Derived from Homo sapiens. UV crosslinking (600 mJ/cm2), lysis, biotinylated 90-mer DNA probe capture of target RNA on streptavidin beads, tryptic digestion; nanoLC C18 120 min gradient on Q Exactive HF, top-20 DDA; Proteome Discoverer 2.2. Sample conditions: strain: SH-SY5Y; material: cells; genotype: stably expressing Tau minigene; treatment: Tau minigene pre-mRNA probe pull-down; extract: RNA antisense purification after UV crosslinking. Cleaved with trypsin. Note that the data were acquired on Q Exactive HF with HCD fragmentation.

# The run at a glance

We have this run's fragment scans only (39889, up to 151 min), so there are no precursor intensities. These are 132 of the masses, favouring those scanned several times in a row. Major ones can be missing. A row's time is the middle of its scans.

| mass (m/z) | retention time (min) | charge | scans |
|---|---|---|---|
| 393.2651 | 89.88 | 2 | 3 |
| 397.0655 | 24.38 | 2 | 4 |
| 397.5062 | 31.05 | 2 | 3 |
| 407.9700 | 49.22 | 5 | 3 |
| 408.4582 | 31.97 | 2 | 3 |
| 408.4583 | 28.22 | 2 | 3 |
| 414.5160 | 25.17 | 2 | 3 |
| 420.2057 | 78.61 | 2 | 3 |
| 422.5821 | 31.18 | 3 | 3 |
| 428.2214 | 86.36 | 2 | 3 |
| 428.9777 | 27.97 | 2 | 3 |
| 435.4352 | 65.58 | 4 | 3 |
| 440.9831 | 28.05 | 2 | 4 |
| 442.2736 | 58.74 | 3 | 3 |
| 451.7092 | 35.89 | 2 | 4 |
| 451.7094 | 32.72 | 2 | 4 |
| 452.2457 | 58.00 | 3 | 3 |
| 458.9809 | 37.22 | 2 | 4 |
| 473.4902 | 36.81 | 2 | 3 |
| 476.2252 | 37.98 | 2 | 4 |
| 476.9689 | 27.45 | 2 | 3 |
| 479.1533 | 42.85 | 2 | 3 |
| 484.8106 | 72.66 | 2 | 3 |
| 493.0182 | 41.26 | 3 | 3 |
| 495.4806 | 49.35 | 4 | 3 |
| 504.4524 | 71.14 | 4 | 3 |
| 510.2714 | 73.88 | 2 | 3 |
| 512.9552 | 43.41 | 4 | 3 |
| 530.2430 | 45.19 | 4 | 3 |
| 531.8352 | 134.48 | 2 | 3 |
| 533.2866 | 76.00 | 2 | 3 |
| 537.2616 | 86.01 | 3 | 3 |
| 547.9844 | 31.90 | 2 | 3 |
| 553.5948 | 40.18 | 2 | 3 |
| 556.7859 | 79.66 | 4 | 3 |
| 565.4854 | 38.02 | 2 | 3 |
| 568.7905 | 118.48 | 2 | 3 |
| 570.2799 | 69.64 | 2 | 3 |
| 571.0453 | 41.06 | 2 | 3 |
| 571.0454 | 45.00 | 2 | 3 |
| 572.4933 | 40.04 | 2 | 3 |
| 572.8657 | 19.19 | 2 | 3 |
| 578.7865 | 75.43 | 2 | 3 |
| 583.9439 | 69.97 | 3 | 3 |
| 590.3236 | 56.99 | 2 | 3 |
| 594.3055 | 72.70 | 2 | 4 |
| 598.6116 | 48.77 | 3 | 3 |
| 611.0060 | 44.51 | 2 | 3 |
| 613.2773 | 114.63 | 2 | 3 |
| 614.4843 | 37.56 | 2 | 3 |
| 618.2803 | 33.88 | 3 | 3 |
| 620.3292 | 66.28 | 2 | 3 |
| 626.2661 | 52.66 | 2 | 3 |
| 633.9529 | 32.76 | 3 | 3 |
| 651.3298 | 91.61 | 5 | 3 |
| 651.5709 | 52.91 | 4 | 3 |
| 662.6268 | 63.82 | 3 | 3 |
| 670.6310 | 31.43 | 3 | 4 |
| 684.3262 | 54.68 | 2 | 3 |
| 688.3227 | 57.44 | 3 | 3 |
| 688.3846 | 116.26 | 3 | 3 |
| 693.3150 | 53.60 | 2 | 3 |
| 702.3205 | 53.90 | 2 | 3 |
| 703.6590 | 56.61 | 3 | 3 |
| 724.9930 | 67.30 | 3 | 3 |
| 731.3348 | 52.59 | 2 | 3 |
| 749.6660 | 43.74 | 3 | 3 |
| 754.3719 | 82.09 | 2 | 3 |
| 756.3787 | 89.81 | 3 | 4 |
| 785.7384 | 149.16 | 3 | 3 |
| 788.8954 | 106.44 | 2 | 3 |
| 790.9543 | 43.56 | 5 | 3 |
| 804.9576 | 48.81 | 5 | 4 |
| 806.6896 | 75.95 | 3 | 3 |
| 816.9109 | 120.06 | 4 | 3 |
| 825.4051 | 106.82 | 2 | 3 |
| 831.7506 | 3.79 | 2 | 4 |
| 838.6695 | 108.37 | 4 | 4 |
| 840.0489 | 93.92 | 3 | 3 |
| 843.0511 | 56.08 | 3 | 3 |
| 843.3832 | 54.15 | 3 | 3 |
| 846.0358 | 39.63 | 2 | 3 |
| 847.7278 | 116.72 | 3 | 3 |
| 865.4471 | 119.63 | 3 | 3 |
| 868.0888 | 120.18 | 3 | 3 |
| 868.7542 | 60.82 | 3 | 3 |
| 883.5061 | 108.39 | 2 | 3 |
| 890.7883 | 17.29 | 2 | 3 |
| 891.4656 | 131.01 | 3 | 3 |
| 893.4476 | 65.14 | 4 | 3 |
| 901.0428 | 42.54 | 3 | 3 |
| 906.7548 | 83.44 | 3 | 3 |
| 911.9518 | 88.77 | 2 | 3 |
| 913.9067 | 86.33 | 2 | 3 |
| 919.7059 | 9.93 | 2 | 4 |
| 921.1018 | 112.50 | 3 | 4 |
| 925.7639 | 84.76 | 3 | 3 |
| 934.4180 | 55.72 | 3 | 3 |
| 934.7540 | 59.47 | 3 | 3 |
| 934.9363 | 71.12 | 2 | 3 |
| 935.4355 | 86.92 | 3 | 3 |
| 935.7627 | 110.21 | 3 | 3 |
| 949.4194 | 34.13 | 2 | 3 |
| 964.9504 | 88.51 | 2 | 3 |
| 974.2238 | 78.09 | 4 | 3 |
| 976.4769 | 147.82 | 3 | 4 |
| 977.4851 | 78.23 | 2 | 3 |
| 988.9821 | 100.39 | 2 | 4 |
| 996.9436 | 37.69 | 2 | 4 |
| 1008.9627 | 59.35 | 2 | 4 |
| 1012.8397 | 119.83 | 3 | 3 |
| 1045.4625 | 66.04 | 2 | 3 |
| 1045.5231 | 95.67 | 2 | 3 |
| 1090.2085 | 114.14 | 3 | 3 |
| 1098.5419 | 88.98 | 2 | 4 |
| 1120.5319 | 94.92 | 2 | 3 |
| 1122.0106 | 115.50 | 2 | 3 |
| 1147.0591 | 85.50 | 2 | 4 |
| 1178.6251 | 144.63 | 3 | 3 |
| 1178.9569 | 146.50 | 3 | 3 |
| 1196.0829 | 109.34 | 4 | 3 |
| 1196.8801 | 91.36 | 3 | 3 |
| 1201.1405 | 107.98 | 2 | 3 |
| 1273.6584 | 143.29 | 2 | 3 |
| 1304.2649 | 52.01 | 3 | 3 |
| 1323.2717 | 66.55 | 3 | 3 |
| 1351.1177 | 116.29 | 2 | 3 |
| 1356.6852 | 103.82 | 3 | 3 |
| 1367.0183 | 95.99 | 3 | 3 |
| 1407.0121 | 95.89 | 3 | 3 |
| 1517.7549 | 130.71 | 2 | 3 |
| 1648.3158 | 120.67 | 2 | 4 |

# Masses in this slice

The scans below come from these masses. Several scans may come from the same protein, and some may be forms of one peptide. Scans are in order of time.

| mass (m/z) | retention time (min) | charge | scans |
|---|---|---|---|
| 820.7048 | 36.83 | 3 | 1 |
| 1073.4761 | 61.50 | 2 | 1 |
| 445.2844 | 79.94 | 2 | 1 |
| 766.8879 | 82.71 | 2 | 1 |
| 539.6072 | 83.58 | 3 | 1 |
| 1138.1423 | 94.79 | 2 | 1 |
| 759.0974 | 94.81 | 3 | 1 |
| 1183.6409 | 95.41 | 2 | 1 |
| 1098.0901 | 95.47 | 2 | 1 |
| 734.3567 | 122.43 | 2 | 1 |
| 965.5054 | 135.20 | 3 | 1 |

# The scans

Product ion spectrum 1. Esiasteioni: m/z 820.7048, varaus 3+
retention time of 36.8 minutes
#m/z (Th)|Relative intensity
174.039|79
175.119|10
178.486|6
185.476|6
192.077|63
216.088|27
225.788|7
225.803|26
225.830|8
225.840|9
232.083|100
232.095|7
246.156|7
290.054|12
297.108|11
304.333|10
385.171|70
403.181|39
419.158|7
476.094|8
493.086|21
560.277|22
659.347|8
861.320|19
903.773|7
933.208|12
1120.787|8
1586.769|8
Peak labels: none
What it could be: unknown

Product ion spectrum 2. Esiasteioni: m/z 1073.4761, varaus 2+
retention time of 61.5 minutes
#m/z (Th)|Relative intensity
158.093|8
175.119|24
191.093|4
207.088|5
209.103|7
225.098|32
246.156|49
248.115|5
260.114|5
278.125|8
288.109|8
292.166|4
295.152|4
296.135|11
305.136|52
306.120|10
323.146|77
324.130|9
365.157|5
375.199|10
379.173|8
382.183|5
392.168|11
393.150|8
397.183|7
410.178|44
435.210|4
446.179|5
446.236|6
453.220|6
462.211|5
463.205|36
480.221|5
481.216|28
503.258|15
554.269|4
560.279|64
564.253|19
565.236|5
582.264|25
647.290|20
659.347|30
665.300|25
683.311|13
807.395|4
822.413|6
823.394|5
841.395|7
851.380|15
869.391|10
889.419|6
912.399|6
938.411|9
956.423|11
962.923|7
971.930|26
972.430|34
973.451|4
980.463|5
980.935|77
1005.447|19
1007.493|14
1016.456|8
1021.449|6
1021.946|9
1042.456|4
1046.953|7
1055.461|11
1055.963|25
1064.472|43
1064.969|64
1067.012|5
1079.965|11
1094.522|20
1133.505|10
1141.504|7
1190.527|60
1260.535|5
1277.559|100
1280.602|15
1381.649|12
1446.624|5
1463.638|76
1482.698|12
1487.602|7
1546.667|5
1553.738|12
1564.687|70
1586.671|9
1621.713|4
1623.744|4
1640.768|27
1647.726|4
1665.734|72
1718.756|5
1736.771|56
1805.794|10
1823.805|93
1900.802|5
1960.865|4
Peak labels: none
What it could be: unidentified

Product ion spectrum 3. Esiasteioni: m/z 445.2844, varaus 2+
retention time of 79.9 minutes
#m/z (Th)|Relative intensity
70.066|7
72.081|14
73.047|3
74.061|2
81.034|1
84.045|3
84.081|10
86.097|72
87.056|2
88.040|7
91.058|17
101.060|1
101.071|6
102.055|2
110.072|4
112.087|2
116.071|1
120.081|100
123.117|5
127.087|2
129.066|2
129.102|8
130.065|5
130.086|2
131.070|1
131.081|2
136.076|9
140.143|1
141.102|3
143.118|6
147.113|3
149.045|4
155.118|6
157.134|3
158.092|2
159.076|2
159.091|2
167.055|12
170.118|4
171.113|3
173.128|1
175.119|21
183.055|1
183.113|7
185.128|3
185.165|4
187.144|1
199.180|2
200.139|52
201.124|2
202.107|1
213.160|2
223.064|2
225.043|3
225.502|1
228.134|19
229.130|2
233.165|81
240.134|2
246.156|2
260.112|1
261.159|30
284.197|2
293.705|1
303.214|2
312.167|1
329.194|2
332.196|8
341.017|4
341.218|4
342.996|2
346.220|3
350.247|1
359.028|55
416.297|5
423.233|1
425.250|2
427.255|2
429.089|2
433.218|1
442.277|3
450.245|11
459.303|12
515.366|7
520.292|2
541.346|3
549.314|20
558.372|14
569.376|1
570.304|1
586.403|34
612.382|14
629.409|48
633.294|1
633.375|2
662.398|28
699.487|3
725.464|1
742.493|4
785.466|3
Peak labels: {"y1": 147.113, "y6": 742.493, "b2": 261.159, "b5": 629.409, "y1-H2O": 129.102, "y1-NH3": 130.086, "y6-NH3": 725.464, "b5-NH3": 612.382, "a2": 233.165, "internal LV-CO": 185.165, "internal LN-CO": 200.139, "internal LV": 213.160, "internal LN": 228.134, "immonium V": 72.081, "immonium K-NH3": 84.081, "immonium L/I": 86.097, "immonium N": 87.056, "immonium R-NH3": 112.087, "immonium F": 120.081}
What it could be:
1) FLVRLNK (confidence 80%)
2) something unlisted (confidence 20%)

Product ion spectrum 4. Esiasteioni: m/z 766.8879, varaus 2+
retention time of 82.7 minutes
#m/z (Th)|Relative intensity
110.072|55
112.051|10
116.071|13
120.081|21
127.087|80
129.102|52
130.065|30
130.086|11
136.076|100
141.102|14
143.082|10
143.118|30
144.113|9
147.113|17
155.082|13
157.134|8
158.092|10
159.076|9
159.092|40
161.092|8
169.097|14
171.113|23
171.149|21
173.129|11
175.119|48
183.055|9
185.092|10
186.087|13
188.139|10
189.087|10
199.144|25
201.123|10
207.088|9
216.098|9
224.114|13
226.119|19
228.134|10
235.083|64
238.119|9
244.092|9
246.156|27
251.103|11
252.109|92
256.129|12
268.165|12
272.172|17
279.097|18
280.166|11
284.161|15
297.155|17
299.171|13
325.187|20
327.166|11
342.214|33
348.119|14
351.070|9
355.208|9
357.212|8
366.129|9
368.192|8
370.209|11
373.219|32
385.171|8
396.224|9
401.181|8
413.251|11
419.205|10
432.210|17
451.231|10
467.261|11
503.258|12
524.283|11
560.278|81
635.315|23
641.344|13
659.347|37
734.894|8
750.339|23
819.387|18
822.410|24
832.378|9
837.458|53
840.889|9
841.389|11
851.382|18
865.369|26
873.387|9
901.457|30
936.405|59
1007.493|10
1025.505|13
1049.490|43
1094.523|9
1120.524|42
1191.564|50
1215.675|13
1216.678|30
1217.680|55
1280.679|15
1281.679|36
Peak labels: {"y1": 175.119, "y2": 272.172, "y3": 373.219, "y5": 635.315, "y6": 750.339, "y7": 865.369, "y8": 936.405, "y9": 1049.490, "y10": 1120.524, "y11": 1191.564, "b2": 171.113, "b3": 342.214, "b4": 413.251, "y1-NH3": 158.092, "y3-H2O": 355.208, "b3-NH3": 325.187, "b4-NH3": 396.224, "b5-NH3": 467.261, "a2": 143.118, "immonium F": 120.081}
What it could be:
1) AVK[Carbamyl]AALADDFDTPR (confidence 90%)

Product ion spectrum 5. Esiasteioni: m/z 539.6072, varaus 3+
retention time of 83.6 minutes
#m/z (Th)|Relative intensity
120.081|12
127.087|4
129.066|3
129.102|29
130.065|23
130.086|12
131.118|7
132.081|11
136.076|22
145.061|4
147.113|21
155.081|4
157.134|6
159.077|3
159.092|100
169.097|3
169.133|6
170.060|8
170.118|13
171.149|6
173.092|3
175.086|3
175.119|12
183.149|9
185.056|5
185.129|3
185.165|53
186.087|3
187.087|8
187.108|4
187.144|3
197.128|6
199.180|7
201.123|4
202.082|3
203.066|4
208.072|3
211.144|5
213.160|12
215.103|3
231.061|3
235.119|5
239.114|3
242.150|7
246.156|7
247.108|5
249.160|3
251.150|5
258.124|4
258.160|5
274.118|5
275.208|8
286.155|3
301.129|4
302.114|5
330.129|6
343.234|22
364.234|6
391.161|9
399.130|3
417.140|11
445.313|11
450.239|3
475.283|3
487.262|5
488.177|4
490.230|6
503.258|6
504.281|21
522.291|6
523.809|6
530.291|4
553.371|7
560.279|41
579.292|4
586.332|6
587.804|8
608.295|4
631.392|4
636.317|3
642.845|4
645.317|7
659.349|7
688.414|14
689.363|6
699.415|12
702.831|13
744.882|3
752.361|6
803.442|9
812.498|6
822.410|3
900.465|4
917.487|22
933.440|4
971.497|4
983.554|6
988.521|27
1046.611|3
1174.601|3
Peak labels: {"y1": 147.113, "y2": 275.208, "y4": 445.313, "y5": 631.392, "y6": 688.414, "y7": 803.442, "y8": 917.487, "y9": 988.521, "y10": 1174.601, "y10++": 587.804, "y11++": 645.317, "y12++": 702.831, "y13++": 752.361, "b2": 213.160, "y1-H2O": 129.102, "y1-NH3": 130.086, "y8-NH3": 900.465, "y8-H2O++": 450.239, "y9-NH3": 971.497, "y10-NH3++": 579.292, "y11-H2O++": 636.317, "a2": 185.165, "internal GWG": 301.129, "internal VDD": 330.129, "internal DDW": 417.140, "internal DDWA": 488.177, "immonium W": 159.092}
What it could be:
1) IVDDWANDGWGLKK (confidence 99%)
Probable co-eluting peptide: LQMEAPHIIVGTPGR, 3+, precursor 540.30. Ions: y1 175.119, b2 242.150, y5 487.262, y6 586.332, y7 699.415, y8 812.498, y10 1046.611

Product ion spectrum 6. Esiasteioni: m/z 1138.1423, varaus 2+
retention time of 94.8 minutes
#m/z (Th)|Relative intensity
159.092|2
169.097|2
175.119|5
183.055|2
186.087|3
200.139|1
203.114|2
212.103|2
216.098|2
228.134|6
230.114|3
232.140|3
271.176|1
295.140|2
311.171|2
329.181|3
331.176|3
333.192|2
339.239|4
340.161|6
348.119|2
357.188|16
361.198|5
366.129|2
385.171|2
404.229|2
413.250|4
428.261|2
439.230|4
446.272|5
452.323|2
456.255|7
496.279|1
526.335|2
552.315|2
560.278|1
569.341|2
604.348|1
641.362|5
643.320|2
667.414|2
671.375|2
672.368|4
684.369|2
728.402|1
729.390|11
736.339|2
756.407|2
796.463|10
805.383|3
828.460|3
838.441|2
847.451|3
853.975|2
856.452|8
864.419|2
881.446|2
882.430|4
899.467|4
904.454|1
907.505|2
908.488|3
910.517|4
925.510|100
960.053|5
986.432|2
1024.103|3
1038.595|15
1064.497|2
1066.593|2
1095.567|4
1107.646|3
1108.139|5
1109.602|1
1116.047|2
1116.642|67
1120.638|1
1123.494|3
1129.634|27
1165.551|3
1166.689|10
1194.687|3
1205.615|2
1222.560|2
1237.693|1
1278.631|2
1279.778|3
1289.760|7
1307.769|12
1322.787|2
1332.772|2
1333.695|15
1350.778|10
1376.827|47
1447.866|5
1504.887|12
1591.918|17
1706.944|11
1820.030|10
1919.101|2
Peak labels: {"y1": 175.119, "y2": 232.140, "y4": 446.272, "y6": 672.368, "y7": 729.390, "y8": 828.460, "y9": 925.510, "y10": 1038.595, "y11": 1166.689, "y12": 1279.778, "y13": 1376.827, "y14": 1447.866, "y15": 1504.887, "y16": 1591.918, "y16++": 796.463, "y17": 1706.944, "y17++": 853.975, "y18": 1820.030, "y18++": 910.517, "y19": 1919.101, "y19++": 960.053, "b2": 186.087, "b3": 357.188, "b4": 456.255, "b5": 569.341, "b6": 684.369, "b9": 899.467, "b11": 1109.602, "b12": 1237.693, "b13": 1350.778, "y4-H2O": 428.261, "y9-H2O": 907.505, "y9-NH3": 908.488, "b3-NH3": 340.161, "b4-NH3": 439.230, "b5-NH3": 552.315, "b9-H2O": 881.446, "b9-NH3": 882.430, "b13-H2O": 1332.772, "a13": 1322.787, "prec-NH3++": 1129.634, "internal AP": 169.097, "internal SGA": 216.098, "internal K[Carbamyl]V": 271.176, "internal PIK": 339.239, "internal GPET": 385.171, "internal PIKI": 452.323}
What it could be:
1) GQK[Carbamyl]VLDSGAPIKIPVGPETLGR (confidence 80%)
2) [Carbamyl]-GQKVLDSGAPIKIPVGPETLGR (confidence 10%)
3) something unlisted (confidence 10%)

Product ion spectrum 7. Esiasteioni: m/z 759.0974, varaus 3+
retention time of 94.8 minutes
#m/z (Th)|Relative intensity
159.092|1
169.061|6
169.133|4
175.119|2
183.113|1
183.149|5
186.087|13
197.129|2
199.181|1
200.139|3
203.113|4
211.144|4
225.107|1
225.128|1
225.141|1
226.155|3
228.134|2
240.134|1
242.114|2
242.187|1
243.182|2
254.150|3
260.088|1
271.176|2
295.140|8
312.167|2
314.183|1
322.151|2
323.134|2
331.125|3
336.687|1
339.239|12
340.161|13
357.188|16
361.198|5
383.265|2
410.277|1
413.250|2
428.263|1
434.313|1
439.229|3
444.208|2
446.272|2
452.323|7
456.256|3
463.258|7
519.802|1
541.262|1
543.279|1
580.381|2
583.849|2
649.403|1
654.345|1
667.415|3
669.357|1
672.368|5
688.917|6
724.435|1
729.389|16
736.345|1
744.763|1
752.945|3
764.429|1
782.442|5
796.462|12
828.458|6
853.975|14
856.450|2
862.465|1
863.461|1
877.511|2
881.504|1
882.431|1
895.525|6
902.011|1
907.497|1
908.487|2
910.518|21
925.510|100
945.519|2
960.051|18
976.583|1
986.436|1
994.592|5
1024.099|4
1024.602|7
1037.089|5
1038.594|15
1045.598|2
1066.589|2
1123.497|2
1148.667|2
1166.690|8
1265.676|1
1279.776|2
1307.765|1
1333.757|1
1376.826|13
Peak labels: {"y1": 175.119, "y4": 446.272, "y6": 672.368, "y6++": 336.687, "y7": 729.389, "y8": 828.458, "y9": 925.510, "y9++": 463.258, "y10": 1038.594, "y10++": 519.802, "y11": 1166.690, "y11++": 583.849, "y12": 1279.776, "y13": 1376.826, "y13++": 688.917, "y14++": 724.435, "y15++": 752.945, "y16++": 796.462, "y17++": 853.975, "y18++": 910.518, "y19++": 960.051, "y20++": 1045.598, "b2": 186.087, "b3": 357.188, "b4": 456.256, "y4-H2O": 428.263, "y9-H2O": 907.497, "y9-NH3": 908.487, "y18-NH3++": 902.011, "y20-NH3++": 1037.089, "b2-NH3": 169.061, "b3-NH3": 340.161, "b4-NH3": 439.229, "b9-NH3": 882.431, "b13-NH3": 1333.757, "internal PV-CO": 169.133, "internal PI-CO": 183.149, "internal PV": 197.129, "internal PI": 211.144, "internal IK": 242.187, "internal K[Carbamyl]V-CO": 243.182, "internal PVG": 254.150, "internal DSG": 260.088, "internal K[Carbamyl]V": 271.176, "internal DSGA": 331.125, "internal PIK": 339.239, "internal APIK": 410.277, "internal PIKI": 452.323}
What it could be:
1) GQK[Carbamyl]VLDSGAPIKIPVGPETLGR (confidence 90%)

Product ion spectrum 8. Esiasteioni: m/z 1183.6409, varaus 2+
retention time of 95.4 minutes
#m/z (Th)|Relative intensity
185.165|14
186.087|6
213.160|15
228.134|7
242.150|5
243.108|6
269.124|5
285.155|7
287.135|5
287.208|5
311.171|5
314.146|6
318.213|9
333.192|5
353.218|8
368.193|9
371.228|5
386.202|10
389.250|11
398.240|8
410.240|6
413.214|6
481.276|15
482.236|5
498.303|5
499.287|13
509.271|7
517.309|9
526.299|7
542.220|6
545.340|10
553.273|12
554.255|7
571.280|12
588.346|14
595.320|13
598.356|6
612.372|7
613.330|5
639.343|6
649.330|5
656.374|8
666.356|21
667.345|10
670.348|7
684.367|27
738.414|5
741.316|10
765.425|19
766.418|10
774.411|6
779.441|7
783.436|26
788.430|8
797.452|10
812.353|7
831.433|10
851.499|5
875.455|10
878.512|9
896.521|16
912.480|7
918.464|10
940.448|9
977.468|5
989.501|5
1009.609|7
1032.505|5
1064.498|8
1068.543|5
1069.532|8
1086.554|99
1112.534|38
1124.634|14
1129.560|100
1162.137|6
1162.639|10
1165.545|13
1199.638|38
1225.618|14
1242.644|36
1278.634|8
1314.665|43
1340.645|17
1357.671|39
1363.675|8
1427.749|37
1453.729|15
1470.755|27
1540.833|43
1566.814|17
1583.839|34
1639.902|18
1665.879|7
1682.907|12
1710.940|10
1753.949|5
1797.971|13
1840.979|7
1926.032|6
Peak labels: {"y2": 318.213, "y3": 389.250, "y4": 517.309, "y5": 588.346, "y7": 774.411, "y8": 831.433, "y9": 918.464, "y10": 1032.505, "y11": 1129.560, "y12": 1242.644, "y13": 1357.671, "y14": 1470.755, "y15": 1583.839, "y16": 1682.907, "y17": 1753.949, "y18": 1840.979, "b2": 213.160, "b4": 398.240, "b6": 526.299, "b7": 613.330, "b8": 684.367, "b9": 783.436, "b10": 896.521, "b11": 1009.609, "b12": 1124.634, "y11-NH3": 1112.534, "y12-NH3": 1225.618, "y13-NH3": 1340.645, "y14-NH3": 1453.729, "y15-NH3": 1566.814, "y16-NH3": 1665.879, "y18-NH3++": 912.480, "b6-NH3": 509.271, "b7-H2O": 595.320, "b8-H2O": 666.356, "b8-NH3": 667.345, "b9-H2O": 765.425, "b10-H2O": 878.512, "a2": 185.165, "a6": 498.303, "a8": 656.374, "internal GQ": 186.087, "internal GQG": 243.108, "internal VGQ": 285.155, "internal GASA": 287.135, "internal GQGA": 314.146, "internal SAVL": 371.228, "internal PNSGGE": 542.220}
What it could be:
1) LVGQGASAVLLDLPNSGGEAQAK[Carbamyl]K (confidence 90%)

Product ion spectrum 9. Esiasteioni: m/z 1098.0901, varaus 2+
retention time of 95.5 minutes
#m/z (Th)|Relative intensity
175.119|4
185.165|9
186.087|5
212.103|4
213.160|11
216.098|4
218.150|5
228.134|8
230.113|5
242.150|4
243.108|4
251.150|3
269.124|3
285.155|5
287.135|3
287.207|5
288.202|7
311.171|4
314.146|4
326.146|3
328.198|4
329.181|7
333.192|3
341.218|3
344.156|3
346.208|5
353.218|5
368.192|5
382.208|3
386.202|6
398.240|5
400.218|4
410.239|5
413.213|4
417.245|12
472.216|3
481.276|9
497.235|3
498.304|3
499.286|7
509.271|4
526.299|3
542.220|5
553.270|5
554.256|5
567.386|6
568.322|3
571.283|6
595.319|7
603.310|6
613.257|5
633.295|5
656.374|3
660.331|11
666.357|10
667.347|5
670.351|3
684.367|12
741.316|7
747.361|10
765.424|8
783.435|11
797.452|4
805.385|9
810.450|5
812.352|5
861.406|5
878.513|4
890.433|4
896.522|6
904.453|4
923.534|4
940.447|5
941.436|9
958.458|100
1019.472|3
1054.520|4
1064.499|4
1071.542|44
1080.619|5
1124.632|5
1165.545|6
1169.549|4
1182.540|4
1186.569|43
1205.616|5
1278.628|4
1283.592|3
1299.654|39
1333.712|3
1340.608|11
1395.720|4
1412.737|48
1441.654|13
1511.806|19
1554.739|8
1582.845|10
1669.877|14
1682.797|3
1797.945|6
Relative to scan 8, the neutral mass is about 171.10 Da lighter. Shared peaks include scan 8's b2, b4, b6, b8, b9, b10 and b12. Moved by the same mass: scan 8's y3 to 218.150 (y2 here), y4 to 346.208 (y3 here), y5 to 417.245 (y4 here), y7 to 603.310 (y6 here), y8 to 660.331 (y7 here).
Peak labels: {"y2": 218.150, "y3": 346.208, "y4": 417.245, "y6": 603.310, "y7": 660.331, "y8": 747.361, "y9": 861.406, "y10": 958.458, "y11": 1071.542, "y12": 1186.569, "y13": 1299.654, "y14": 1412.737, "y15": 1511.806, "y16": 1582.845, "y17": 1669.877, "y19": 1797.945, "b2": 213.160, "b4": 398.240, "b6": 526.299, "b8": 684.367, "b9": 783.435, "b10": 896.522, "b12": 1124.632, "y3-H2O": 328.198, "y3-NH3": 329.181, "y4-NH3": 400.218, "y10-H2O": 940.447, "y10-NH3": 941.436, "y11-NH3": 1054.520, "y12-NH3": 1169.549, "y14-NH3": 1395.720, "b6-NH3": 509.271, "b7-H2O": 595.319, "b8-H2O": 666.357, "b8-NH3": 667.347, "b9-H2O": 765.424, "b10-H2O": 878.513, "a2": 185.165, "a6": 498.304, "a8": 656.374, "internal GQ": 186.087, "internal PN": 212.103, "internal GAS": 216.098, "internal ASA": 230.113, "internal GQG": 243.108, "internal VGQ": 285.155, "internal GASA": 287.135, "internal GQGA": 314.146, "internal QGAS": 344.156, "internal PNSGGE": 542.220}
What it could be:
1) LVGQGASAVLLDLPNSGGEAQAK (confidence 99%)

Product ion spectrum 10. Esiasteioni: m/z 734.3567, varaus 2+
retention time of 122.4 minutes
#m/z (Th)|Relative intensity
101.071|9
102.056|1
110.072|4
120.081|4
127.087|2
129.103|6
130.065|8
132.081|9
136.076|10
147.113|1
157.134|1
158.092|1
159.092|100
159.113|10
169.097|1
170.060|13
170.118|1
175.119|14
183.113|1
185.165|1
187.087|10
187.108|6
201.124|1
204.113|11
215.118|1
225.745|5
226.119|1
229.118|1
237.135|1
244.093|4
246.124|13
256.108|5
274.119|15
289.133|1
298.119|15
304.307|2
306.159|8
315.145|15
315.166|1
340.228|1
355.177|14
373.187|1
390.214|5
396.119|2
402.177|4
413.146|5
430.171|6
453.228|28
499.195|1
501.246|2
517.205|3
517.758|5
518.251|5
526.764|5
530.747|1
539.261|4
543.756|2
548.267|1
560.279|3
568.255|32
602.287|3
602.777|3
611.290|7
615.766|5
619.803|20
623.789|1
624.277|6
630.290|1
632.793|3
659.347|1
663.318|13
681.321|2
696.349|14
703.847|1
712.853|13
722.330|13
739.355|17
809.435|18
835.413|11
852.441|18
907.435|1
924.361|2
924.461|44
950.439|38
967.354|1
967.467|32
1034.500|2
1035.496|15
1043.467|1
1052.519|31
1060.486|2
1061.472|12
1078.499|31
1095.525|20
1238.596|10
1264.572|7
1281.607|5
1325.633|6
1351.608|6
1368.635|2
Peak labels: {"y1": 175.119, "y2": 306.159, "y3": 453.228, "y4": 568.255, "y5": 739.355, "y6": 852.441, "y7": 967.467, "y8": 1095.525, "y8++": 548.267, "y9": 1281.607, "y10": 1368.635, "b2": 187.108, "b3": 373.187, "b4": 501.246, "y1-NH3": 158.092, "y2-NH3": 289.133, "y5-NH3": 722.330, "y6-NH3": 835.413, "y7-NH3": 950.439, "y8-NH3": 1078.499, "y8-H2O++": 539.261, "y9-NH3": 1264.572, "y9-NH3++": 632.793, "y10-NH3": 1351.608, "b2-H2O": 169.097, "b3-H2O": 355.177, "a2": 159.113, "internal DL-CO": 201.124, "internal DL": 229.118, "internal QD": 244.093, "internal SW-CO": 246.124, "internal SW-H2O": 256.108, "internal SW": 274.119, "internal WQ": 315.145, "internal SWQ": 402.177, "internal WQD": 430.171, "internal SWQD": 517.205, "immonium Q": 101.071, "immonium F": 120.081, "immonium W": 159.092}
What it could be:
1) VSWQDLK[Carbamyl]DFMR (confidence 90%)

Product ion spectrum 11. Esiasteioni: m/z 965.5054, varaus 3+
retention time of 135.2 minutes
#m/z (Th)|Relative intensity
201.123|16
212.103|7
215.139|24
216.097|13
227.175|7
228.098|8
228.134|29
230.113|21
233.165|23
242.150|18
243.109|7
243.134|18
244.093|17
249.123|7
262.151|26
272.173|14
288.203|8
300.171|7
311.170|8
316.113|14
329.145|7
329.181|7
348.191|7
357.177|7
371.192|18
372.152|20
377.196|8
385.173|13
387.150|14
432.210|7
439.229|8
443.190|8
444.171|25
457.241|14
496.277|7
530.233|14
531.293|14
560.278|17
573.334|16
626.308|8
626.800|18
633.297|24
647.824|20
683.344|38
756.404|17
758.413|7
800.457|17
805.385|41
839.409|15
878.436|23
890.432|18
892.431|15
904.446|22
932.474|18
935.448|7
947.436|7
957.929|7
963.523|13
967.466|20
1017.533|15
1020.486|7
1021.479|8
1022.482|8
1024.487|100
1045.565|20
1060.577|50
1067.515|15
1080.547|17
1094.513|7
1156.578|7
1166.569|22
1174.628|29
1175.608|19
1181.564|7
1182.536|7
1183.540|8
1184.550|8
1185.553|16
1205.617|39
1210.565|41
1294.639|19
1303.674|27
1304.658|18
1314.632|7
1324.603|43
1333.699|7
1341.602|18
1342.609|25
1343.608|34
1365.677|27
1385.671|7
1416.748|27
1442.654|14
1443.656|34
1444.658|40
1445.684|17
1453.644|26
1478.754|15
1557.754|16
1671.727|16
Peak labels: {"y2": 288.203, "y5": 573.334, "y7": 800.457, "y9": 1060.577, "y10": 1174.628, "y11": 1303.674, "y12": 1416.748, "b10": 1067.515, "b12": 1294.639, "b12++": 647.824, "b13": 1365.677, "b13++": 683.344, "b14": 1478.754}
What it could be:
1) LGDPAEYAHLVQAIIENP[Oxidation]FLNGEVIR (confidence 30%)
2) something unlisted (confidence 70%)

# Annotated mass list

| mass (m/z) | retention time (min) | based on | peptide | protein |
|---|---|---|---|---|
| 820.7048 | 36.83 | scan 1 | unlabelled | - |
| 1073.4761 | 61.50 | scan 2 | unlabelled | - |
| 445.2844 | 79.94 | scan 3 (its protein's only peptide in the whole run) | FLVRLNK (uncertain) | DOCK3, if the peptide is right (rests on one peptide) |
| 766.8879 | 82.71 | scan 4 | AVK[Carbamyl]AALADDFDTPR | CARS2 |
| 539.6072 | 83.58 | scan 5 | IVDDWANDGWGLKK | CANX |
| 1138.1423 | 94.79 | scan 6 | GQK[Carbamyl]VLDSGAPIKIPVGPETLGR (site uncertain) | ATP5F1B |
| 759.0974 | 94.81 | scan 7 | GQK[Carbamyl]VLDSGAPIKIPVGPETLGR | ATP5F1B |
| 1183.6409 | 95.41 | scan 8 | LVGQGASAVLLDLPNSGGEAQAK[Carbamyl]K | HSD17B10 |
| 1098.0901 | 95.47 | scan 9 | LVGQGASAVLLDLPNSGGEAQAK | HSD17B10 |
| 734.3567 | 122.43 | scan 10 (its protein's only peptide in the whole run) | VSWQDLK[Carbamyl]DFMR | SRSF5 (rests on one peptide) |
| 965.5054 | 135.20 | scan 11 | LGDPAEYAHLVQAIIENP[Oxidation]FLNGEVIR (only a guess) | HSD17B10, if the peptide is right |

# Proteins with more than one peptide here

- Scans 8 and 9: 2 peptides of 3-hydroxyacyl-CoA dehydrogenase type-2 (HSD17B10, Q99714). These scans cover residues 30-53 of its 261 residues. Scan 11 may belong here too.